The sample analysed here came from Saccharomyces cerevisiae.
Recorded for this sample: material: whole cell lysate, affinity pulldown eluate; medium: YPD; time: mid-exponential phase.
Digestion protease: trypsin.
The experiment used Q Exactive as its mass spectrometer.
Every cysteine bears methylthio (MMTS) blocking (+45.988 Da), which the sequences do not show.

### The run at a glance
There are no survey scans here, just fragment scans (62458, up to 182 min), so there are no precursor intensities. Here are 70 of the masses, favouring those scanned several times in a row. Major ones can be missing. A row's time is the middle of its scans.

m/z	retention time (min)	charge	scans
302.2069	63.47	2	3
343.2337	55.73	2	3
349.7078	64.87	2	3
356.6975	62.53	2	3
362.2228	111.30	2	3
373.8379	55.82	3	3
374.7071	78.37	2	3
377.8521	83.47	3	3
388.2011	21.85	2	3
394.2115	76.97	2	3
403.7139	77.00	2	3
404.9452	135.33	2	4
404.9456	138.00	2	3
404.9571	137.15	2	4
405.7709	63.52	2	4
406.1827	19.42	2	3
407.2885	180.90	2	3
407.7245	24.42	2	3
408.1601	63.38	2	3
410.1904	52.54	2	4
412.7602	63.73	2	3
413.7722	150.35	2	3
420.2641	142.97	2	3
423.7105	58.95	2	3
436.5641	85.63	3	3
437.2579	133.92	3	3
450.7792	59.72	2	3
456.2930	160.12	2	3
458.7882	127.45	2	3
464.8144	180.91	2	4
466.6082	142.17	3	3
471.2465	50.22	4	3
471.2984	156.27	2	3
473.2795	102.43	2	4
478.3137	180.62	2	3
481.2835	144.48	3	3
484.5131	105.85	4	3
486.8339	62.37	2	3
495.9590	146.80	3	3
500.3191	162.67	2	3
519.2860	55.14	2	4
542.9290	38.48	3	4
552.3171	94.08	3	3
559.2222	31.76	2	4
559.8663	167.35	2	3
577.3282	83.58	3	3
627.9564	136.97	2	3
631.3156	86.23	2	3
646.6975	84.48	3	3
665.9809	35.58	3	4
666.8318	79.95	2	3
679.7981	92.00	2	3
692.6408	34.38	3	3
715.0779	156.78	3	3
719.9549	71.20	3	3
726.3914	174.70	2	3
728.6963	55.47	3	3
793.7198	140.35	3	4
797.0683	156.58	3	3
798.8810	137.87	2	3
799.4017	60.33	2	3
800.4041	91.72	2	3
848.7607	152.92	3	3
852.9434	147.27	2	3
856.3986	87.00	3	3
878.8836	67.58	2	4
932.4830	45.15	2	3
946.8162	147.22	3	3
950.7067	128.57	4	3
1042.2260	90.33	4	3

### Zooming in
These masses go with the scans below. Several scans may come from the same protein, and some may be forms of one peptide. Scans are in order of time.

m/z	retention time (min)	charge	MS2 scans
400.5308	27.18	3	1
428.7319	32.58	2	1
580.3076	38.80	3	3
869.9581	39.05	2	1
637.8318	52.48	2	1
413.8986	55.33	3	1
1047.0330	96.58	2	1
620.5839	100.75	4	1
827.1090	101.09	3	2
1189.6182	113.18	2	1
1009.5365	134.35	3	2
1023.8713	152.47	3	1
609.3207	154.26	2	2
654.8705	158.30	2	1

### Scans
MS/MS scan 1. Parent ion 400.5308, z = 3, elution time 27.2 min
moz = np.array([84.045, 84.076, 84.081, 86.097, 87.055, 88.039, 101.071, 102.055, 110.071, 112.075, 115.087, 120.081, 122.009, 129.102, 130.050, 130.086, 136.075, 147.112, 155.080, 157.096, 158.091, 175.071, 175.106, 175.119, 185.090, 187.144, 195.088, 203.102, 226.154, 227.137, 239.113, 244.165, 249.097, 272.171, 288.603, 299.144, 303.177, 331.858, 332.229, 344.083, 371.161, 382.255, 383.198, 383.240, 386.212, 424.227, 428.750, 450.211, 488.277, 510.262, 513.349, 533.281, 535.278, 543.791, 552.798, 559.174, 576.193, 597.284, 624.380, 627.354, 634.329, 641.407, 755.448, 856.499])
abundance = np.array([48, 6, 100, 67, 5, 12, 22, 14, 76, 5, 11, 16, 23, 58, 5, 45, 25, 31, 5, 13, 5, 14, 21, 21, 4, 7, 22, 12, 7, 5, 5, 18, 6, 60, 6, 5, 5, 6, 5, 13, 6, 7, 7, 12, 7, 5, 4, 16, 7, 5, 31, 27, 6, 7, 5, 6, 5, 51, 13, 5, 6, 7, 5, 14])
Sequence: CGHTNQLRPK
ID confidence: 99%
From: Ubiquitin-ribosomal protein eL40A fusion protein (RPL40A, P0CH08)
Fragment annotation: 84.045 [Q-NH3 immonium], 84.081 [K-NH3 immonium], 86.097 [L/I immonium], 87.055 [N immonium], 101.071 [Q immonium], 110.071 [H immonium], 122.009 [a1], 129.102 [y1-H2O], 130.086 [y1-NH3], 147.112 [y1], 226.154 [y2-H2O], 227.137 [y2-NH3], 244.165 [y2], 331.858 [y8+++], 344.083 [b3], 382.255 [y3-H2O], 383.240 [y3-NH3], 428.750 [y7++], 488.277 [y8-H2O++], 513.349 [y4], 559.174 [b5], 624.380 [y5-NH3], 641.407 [y5], 755.448 [y6], 856.499 [y7]

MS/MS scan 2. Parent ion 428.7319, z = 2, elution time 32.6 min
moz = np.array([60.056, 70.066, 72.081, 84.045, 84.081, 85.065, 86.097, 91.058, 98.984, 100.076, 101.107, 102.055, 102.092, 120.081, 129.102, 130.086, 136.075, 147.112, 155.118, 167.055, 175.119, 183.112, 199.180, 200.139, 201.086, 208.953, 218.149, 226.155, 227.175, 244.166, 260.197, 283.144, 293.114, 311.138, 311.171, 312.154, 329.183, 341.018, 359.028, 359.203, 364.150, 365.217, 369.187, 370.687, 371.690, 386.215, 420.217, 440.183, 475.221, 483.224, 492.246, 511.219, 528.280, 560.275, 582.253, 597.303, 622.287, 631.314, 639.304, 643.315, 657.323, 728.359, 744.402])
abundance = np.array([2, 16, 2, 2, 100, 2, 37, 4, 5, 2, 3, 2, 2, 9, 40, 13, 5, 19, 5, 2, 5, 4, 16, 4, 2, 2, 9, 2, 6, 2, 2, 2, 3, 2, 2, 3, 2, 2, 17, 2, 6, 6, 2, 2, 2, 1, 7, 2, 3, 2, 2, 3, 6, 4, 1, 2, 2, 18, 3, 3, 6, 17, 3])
Sequence: KAEYFAK
ID confidence: 99%
From: Large ribosomal subunit protein uL10 (RPP0, P05317)
Fragment annotation: 84.045 [E-H2O immonium], 84.081 [K-NH3 immonium], 101.107 [a1], 102.055 [E immonium], 120.081 [F immonium], 129.102 [y1-H2O], 130.086 [y1-NH3], 136.075 [Y immonium], 147.112 [y1], 183.112 [b2-NH3], 200.139 [b2], 218.149 [y2], 311.171 [b3-H2O], 312.154 [b3-NH3], 329.183 [b3], 364.150 [AEY internal], 365.217 [y3], 420.217 [p-NH3++], 440.183 [EYF internal], 475.221 [b4-NH3], 492.246 [b4], 511.219 [AEYF internal], 528.280 [y4], 622.287 [b5-NH3], 657.323 [y5], 728.359 [y6]

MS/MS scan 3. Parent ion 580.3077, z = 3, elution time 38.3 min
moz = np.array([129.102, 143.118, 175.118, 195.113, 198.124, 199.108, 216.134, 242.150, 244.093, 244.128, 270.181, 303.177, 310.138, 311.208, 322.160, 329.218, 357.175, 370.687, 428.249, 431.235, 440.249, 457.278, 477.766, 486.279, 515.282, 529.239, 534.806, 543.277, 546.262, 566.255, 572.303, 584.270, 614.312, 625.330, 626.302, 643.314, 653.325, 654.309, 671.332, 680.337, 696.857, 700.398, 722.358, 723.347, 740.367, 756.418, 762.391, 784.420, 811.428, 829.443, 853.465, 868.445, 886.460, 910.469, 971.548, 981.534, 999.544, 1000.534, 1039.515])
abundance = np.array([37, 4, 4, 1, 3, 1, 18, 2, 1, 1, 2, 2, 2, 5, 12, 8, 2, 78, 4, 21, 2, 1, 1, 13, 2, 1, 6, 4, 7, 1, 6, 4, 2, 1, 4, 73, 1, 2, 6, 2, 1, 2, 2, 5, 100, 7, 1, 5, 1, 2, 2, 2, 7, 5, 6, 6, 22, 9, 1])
Sequence: SKIQDKEGIPPDQQR
ID confidence: 99%
From: Ubiquitin-ribosomal protein eL40A fusion protein (RPL40A, P0CH08) (or a close relative)
Fragment annotation: 175.118 [y1], 195.113 [PP internal], 198.124 [b2-H2O], 199.108 [b2-NH3], 216.134 [b2], 242.150 [IQ internal], 244.093 [QD internal], 244.128 [DK internal], 303.177 [y2], 310.138 [PPD internal], 311.208 [b3-H2O], 322.160 [y5++], 329.218 [b3], 357.175 [IQD internal], 370.687 [y6++], 428.249 [KEGI internal], 431.235 [y3], 440.249 [b4-NH3], 457.278 [b4], 529.239 [y4-NH3], 546.262 [y4], 566.255 [PPDQQ internal], 572.303 [b5], 643.314 [y5], 700.398 [b6], 722.358 [y6-H2O], 723.347 [y6-NH3], 740.367 [y6], 762.391 [y13++], 811.428 [b7-H2O], 829.443 [b7], 868.445 [b8-H2O], 886.460 [b8], 910.469 [y8], 971.548 [a9], 981.534 [b9-H2O], 999.544 [b9], 1039.515 [y9]

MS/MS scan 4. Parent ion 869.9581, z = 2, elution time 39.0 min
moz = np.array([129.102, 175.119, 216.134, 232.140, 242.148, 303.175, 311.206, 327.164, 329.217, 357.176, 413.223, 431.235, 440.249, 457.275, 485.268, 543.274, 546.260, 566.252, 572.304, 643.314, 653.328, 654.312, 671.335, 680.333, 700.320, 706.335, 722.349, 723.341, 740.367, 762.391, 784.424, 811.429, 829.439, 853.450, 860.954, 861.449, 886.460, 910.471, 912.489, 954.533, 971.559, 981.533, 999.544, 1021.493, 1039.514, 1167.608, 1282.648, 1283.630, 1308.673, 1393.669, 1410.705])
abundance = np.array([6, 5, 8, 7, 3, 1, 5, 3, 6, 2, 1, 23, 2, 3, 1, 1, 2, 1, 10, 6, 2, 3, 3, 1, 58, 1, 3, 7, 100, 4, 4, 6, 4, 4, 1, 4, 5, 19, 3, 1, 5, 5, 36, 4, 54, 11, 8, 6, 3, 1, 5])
The same neutral mass as scan 3, in a different charge state. Recurring here: scan 3's y2, y3, y4, y5, y6, y8, y9 and y13++.
Sequence: SKIQDKEGIPPDQQR
ID confidence: 99%
From: Ubiquitin-ribosomal protein eL40A fusion protein (RPL40A, P0CH08) (or a close relative)
Fragment annotation: 175.119 [y1], 216.134 [b2], 242.148 [IQ internal], 303.175 [y2], 311.206 [b3-H2O], 329.217 [b3], 357.176 [IQD internal], 413.223 [y3-H2O], 431.235 [y3], 440.249 [b4-NH3], 457.275 [b4], 485.268 [KIQD internal], 546.260 [y4], 566.252 [PPDQQ internal], 572.304 [b5], 643.314 [y5], 722.349 [y6-H2O], 723.341 [y6-NH3], 740.367 [y6], 762.391 [y13++], 811.429 [b7-H2O], 829.439 [b7], 853.450 [y7], 860.954 [p-H2O++], 861.449 [p-NH3++], 886.460 [b8], 910.471 [y8], 981.533 [b9-H2O], 999.544 [b9], 1039.514 [y9], 1167.608 [y10], 1308.673 [b12], 1393.669 [y12-NH3], 1410.705 [y12]

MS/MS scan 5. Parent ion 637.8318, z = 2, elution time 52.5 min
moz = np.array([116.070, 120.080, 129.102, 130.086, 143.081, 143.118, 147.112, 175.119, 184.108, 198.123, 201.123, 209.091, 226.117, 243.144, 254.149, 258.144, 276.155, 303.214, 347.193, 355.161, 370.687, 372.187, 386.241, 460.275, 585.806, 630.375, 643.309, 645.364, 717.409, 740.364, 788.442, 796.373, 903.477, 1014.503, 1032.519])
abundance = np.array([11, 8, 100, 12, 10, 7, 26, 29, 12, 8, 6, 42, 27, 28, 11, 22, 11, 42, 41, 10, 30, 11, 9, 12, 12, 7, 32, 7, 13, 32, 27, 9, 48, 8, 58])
Sequence: NKEDASGLLAEK
ID confidence: 99%
From: Serine--tRNA ligase, cytoplasmic (SES1, P07284)
Fragment annotation: 129.102 [y1-H2O], 130.086 [y1-NH3], 147.112 [y1], 226.117 [b2-NH3], 243.144 [b2], 258.144 [y2-H2O], 276.155 [y2], 347.193 [y3], 355.161 [b3-NH3], 372.187 [b3], 460.275 [y4], 630.375 [y6], 717.409 [y7], 788.442 [y8], 903.477 [y9], 1014.503 [y10-H2O], 1032.519 [y10]

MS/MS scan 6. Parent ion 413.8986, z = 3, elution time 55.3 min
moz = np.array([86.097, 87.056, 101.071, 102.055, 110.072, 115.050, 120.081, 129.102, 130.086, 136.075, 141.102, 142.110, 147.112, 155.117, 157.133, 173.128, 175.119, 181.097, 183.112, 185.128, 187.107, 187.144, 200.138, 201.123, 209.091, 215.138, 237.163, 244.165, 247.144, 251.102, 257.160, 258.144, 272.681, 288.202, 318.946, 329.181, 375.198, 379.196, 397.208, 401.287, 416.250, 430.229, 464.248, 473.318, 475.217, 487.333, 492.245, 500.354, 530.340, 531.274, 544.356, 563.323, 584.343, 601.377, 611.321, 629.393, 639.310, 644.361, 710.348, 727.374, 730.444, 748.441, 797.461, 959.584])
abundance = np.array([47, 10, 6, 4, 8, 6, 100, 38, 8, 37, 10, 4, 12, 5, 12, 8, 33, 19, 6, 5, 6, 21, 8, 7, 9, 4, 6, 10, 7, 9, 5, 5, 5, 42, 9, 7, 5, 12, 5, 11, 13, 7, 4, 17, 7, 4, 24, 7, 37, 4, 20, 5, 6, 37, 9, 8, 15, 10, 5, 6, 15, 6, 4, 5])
Compared with scan 2, this peptide measures about 383.22 Da heavier. Shared peaks include that scan's b2, b3 and b4. Shifted by that mass: that scan's y1 to 530.340 (y3 here), y2 to 601.377 (y4 here), y3 to 748.441 (y5 here).
Sequence: KAEYFAK[+114.0429]LR
ID confidence: 90%
From: Large ribosomal subunit protein uL10 (RPP0, P05317)
Fragment annotation: 86.097 [L/I immonium], 102.055 [E immonium], 120.081 [F immonium], 136.075 [Y immonium], 175.119 [y1], 183.112 [b2-NH3], 200.138 [b2], 257.160 [y3-NH3++], 288.202 [y2], 329.181 [b3], 464.248 [a4], 475.217 [b4-NH3], 492.245 [b4], 530.340 [y3], 601.377 [y4], 611.321 [a5], 639.310 [b5], 710.348 [b6], 748.441 [y5]

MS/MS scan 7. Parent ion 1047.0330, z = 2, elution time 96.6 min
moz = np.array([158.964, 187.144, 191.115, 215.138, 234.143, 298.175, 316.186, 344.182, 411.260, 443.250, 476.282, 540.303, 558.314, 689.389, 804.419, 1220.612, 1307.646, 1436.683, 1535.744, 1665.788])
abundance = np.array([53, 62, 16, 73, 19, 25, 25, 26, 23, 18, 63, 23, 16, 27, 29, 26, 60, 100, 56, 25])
Sequence: TITLEVESSDTIDNVK[+114.0429]SK
ID confidence: 90%
From: Ubiquitin-ribosomal protein eL40A fusion protein (RPL40A, P0CH08) (or a close relative)
Fragment annotation: 187.144 [a2], 215.138 [b2], 234.143 [y2], 298.175 [b3-H2O], 316.186 [b3], 344.182 [TLE internal], 411.260 [b4-H2O], 443.250 [TLEV internal], 476.282 [y3], 540.303 [b5-H2O], 558.314 [b5], 689.389 [y5], 804.419 [y6], 1220.612 [y10], 1307.646 [y11], 1436.683 [y12], 1535.744 [y13]

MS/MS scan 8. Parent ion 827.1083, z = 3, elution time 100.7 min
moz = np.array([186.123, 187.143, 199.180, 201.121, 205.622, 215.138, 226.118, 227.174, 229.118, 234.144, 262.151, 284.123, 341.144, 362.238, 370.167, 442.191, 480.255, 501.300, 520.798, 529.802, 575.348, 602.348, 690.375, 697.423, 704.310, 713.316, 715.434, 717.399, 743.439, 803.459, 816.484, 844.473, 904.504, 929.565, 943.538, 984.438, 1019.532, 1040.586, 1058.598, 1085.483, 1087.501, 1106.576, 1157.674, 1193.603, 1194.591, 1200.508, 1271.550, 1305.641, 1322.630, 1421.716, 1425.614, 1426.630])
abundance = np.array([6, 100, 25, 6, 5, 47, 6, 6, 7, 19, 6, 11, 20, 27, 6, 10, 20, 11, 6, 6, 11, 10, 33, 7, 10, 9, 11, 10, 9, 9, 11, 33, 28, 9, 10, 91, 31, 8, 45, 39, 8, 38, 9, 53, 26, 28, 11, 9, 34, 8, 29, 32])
Sequence: TLTGKTITLEVESSDTIDNVKSK
ID confidence: 99%
From: Ubiquitin-ribosomal protein eL40A fusion protein (RPL40A, P0CH08) (or a close relative)
Fragment annotation: 186.123 [GK internal], 187.143 [a2], 201.121 [EV-CO internal], 215.138 [b2], 229.118 [EV internal], 234.144 [y2], 362.238 [y3], 501.300 [b5], 520.798 [b10-H2O++], 529.802 [b10++], 575.348 [y5], 602.348 [b6], 690.375 [y6], 697.423 [b7-H2O], 715.434 [b7], 803.459 [y7], 816.484 [b8], 904.504 [y8], 929.565 [b9], 1019.532 [y9], 1040.586 [b10-H2O], 1058.598 [b10], 1106.576 [y10], 1157.674 [b11], 1193.603 [y11], 1322.630 [y12], 1421.716 [y13]

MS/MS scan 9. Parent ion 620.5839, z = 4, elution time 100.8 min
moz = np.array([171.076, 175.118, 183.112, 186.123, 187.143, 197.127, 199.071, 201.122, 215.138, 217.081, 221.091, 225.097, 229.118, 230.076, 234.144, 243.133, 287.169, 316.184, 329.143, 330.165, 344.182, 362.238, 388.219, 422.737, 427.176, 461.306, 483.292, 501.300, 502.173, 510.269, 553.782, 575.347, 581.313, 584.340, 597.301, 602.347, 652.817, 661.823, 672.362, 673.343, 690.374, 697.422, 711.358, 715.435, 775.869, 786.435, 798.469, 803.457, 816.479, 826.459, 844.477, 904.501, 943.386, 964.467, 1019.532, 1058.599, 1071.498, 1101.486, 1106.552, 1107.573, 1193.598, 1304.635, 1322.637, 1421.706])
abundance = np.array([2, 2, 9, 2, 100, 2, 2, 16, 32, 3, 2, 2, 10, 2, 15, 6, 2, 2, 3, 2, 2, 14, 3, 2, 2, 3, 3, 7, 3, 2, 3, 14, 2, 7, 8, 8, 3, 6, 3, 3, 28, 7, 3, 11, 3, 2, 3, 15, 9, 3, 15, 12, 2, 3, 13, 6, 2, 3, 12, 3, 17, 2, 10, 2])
Same neutral mass as scan 8, in a different charge state and at about the same time. Recurring here: scan 8's y6, y7, y8, y9, y10, y11, y12 and y13.
Sequence: TLTGKTITLEVESSDTIDNVKSK
ID confidence: 99%
From: Ubiquitin-ribosomal protein eL40A fusion protein (RPL40A, P0CH08) (or a close relative)
Fragment annotation: 186.123 [GK internal], 187.143 [a2], 197.127 [b2-H2O], 199.071 [ES-H2O internal], 201.122 [EV-CO internal], 215.138 [b2], 217.081 [ES internal], 229.118 [EV internal], 230.076 [DN internal], 234.144 [y2], 243.133 [LE internal], 287.169 [TGK internal], 316.184 [b3], 329.143 [DNV internal], 330.165 [DTI internal], 344.182 [TLE internal], 362.238 [y3], 388.219 [TGKT internal], 461.306 [y4], 483.292 [b5-H2O], 501.300 [b5], 510.269 [y9++], 553.782 [y10++], 575.347 [y5], 584.340 [b6-H2O], 597.301 [y11++], 602.347 [b6], 652.817 [y12-H2O++], 661.823 [y12++], 672.362 [y6-H2O], 673.343 [y6-NH3], 690.374 [y6], 697.422 [b7-H2O], 711.358 [y13++], 715.435 [b7], 775.869 [y14++], 786.435 [y7-NH3], 798.469 [b8-H2O], 803.457 [y7], 816.479 [b8], 904.501 [y8], 1019.532 [y9], 1058.599 [b10], 1106.552 [y10], 1193.598 [y11], 1304.635 [y12-H2O], 1322.637 [y12], 1421.706 [y13]

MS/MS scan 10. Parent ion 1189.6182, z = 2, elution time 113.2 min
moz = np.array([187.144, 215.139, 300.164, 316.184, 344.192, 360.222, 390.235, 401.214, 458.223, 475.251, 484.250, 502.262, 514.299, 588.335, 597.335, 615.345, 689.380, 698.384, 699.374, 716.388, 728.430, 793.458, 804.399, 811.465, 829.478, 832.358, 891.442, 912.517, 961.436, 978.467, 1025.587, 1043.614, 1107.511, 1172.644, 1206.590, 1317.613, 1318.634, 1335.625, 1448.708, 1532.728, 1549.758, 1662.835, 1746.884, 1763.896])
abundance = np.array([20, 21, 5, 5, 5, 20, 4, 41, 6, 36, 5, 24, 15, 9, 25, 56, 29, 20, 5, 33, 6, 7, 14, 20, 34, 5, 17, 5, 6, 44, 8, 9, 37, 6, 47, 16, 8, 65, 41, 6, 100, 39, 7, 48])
Against scan 9, this peptide measures about 101.08 Da lighter. The peaks in common include scan 9's b2 and b3. Shifted by that mass: scan 9's y4 to 360.222 (y3 here).
Sequence: TLTGK[+114.0429]TITLEVESSDTIDNVK
ID confidence: 90%
From: Ubiquitin-ribosomal protein eL40A fusion protein (RPL40A, P0CH08) (or a close relative)
Fragment annotation: 187.144 [a2], 215.139 [b2], 300.164 [GK[+114.0429] internal], 316.184 [b3], 344.192 [K[+114.0429]T internal], 360.222 [y3], 401.214 [TGK[+114.0429] internal], 458.223 [y4-NH3], 475.251 [y4], 502.262 [TGK[+114.0429]T internal], 514.299 [LTGK[+114.0429] internal], 588.335 [y5], 597.335 [b5-H2O], 615.345 [b5], 689.380 [y6], 698.384 [b6-H2O], 699.374 [b6-NH3], 716.388 [b6], 804.399 [y7], 811.465 [b7-H2O], 829.478 [b7], 891.442 [y8], 912.517 [b8-H2O], 961.436 [y9-NH3], 978.467 [y9], 1025.587 [b9-H2O], 1043.614 [b9], 1107.511 [y10], 1172.644 [b10], 1206.590 [y11], 1317.613 [y12-H2O], 1335.625 [y12], 1448.708 [y13], 1532.728 [y14-NH3], 1549.758 [y14], 1662.835 [y15], 1746.884 [y16-NH3], 1763.896 [y16]

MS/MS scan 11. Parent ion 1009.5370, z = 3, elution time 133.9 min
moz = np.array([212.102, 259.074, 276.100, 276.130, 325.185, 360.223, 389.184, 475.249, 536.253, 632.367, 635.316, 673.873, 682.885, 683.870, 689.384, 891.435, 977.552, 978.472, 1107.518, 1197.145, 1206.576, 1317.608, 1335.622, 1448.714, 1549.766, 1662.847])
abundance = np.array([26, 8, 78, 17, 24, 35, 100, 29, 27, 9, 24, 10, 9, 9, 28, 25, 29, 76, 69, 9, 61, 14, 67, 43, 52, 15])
Compared with scan 10, this peptide measures about 648.37 Da heavier. The peaks in common include that scan's y8, y9, y10, y11, y12, y13, y14 and y15.
Sequence: M[+15.9949]QIFVKTLTGKTITLEVESSDTIDNVK
ID confidence: 99%
From: Ubiquitin-ribosomal protein eL40A fusion protein (RPL40A, P0CH08) (or a close relative)
Fragment annotation: 212.102 [b2-CH4SO], 259.074 [b2-NH3], 276.100 [b2], 325.185 [b3-CH4SO], 360.223 [y3], 389.184 [b3], 475.249 [y4], 536.253 [b4], 632.367 [b11++], 635.316 [b5], 673.873 [b12-H2O++], 682.885 [b12++], 689.384 [y6], 891.435 [y8], 977.552 [b8], 978.472 [y9], 1107.518 [y10], 1206.576 [y11], 1317.608 [y12-H2O], 1335.622 [y12], 1448.714 [y13], 1549.766 [y14], 1662.847 [y15]

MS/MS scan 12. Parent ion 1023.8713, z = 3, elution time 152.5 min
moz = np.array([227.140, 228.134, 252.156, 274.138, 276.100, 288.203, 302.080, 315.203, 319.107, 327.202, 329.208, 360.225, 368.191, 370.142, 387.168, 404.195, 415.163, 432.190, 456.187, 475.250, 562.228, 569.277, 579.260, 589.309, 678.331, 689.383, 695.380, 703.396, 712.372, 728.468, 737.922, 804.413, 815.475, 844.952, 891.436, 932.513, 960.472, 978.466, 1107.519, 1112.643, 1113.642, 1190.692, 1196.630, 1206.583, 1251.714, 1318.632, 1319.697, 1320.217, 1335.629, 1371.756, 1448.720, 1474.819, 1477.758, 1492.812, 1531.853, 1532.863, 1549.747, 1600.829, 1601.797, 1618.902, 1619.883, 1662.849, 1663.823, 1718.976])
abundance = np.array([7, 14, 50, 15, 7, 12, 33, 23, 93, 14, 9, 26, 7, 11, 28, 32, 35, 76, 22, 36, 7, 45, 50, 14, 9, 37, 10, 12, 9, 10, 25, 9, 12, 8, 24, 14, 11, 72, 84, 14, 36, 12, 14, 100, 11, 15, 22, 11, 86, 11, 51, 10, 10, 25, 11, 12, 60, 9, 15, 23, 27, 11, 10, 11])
Compared with scan 11, the neutral mass is about 43.00 Da heavier. Shared peaks include scan 11's y8, y9, y10, y11, y12, y13, y14 and y15. Shifted by that mass: scan 11's b2 to 319.107, b3 to 432.190, b4 to 579.260, b5 to 678.331.
Sequence: [+43.0058]-M[+15.9949]QIFVKTLTGKTITLEVESSDTIDNVK
ID confidence: 75%
Other contenders: anything else (25%)
From: Ubiquitin-ribosomal protein eL40A fusion protein (RPL40A, P0CH08) (or a close relative), if the peptide is right
Fragment annotation: 302.080 [b2-NH3], 319.107 [b2], 360.225 [y3], 368.191 [b3-CH4SO], 404.195 [a3], 415.163 [b3-NH3], 432.190 [b3], 475.250 [y4], 562.228 [b4-NH3], 579.260 [b4], 678.331 [b5], 689.383 [y6], 695.380 [b12-H2O++], 804.413 [y7], 891.436 [y8], 932.513 [b16++], 960.472 [y9-H2O], 978.466 [y9], 1107.519 [y10], 1196.630 [y22++], 1206.583 [y11], 1319.697 [y24++], 1335.629 [y12], 1448.720 [y13], 1549.747 [y14], 1662.849 [y15]

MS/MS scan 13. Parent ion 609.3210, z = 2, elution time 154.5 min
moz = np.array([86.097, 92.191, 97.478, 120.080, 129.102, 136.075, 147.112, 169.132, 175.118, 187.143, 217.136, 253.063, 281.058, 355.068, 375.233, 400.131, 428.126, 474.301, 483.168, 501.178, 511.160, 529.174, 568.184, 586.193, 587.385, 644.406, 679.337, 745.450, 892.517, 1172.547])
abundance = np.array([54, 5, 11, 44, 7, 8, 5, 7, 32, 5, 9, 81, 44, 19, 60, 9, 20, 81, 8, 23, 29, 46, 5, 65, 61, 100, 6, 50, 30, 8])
Sequence: no reliable match

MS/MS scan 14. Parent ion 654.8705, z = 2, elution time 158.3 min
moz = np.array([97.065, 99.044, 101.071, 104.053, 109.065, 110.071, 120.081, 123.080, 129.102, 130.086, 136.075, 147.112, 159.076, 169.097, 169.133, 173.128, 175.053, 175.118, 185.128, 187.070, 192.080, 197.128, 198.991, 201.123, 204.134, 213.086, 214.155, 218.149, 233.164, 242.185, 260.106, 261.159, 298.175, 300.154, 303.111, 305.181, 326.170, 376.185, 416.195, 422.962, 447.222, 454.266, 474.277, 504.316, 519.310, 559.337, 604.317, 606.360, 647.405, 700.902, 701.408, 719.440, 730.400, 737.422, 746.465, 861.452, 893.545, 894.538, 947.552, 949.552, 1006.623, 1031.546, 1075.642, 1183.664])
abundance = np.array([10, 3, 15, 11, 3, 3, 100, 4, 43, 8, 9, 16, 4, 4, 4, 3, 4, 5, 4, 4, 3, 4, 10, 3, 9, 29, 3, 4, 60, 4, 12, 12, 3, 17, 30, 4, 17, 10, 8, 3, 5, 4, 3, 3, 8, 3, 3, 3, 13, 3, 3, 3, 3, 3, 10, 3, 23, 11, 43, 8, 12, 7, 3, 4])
Sequence: [+43.0058]-MQIFVKTLTGK
ID confidence: 85%
Other contenders: anything else (15%)
From: Ubiquitin-ribosomal protein eL40A fusion protein (RPL40A, P0CH08) (or a close relative)
Fragment annotation: 101.071 [Q immonium], 104.053 [M immonium], 120.081 [F immonium], 129.102 [y1-H2O], 130.086 [y1-NH3], 147.112 [y1], 175.053 [b1], 204.134 [y2], 303.111 [b2], 305.181 [y3], 416.195 [b3], 519.310 [y5], 559.337 [y10-NH3++], 647.405 [y6], 746.465 [y7], 893.545 [y8], 1006.623 [y9]

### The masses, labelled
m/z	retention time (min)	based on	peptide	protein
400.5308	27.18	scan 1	CGHTNQLRPK	RPL40A
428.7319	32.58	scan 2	KAEYFAK	RPP0
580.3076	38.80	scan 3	SKIQDKEGIPPDQQR	RPL40A (or a close relative)
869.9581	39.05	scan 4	SKIQDKEGIPPDQQR	RPL40A (or a close relative)
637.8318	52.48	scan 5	NKEDASGLLAEK	SES1
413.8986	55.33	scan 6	KAEYFAK[+114.0429]LR	RPP0
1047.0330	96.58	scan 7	TITLEVESSDTIDNVK[+114.0429]SK	RPL40A (or a close relative)
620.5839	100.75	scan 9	TLTGKTITLEVESSDTIDNVKSK	RPL40A (or a close relative)
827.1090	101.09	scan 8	TLTGKTITLEVESSDTIDNVKSK	RPL40A (or a close relative)
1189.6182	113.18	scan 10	TLTGK[+114.0429]TITLEVESSDTIDNVK	RPL40A (or a close relative)
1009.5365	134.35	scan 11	M[+15.9949]QIFVKTLTGKTITLEVESSDTIDNVK	RPL40A (or a close relative)
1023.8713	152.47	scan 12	[+43.0058]-M[+15.9949]QIFVKTLTGKTITLEVESSDTIDNVK (uncertain)	RPL40A (or a close relative), if the peptide is right
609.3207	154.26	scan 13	unknown	-
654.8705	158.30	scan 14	[+43.0058]-MQIFVKTLTGK	RPL40A (or a close relative)

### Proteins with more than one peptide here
- Scans 1, 3, 4, 7, 8, 9, 10, 11 and 14: 7 peptides of Ubiquitin-ribosomal protein eL40A fusion protein (RPL40A, P0CH08). These scans cover residues 1-42 and 115-124 of its 128 residues. 6 of the peptides could also come from a close relative. Scan 12 may belong here too.
- Scans 2 and 6: 2 peptides of Large ribosomal subunit protein uL10 (RPP0, P05317). These scans cover residues 8-16 of its 312 residues.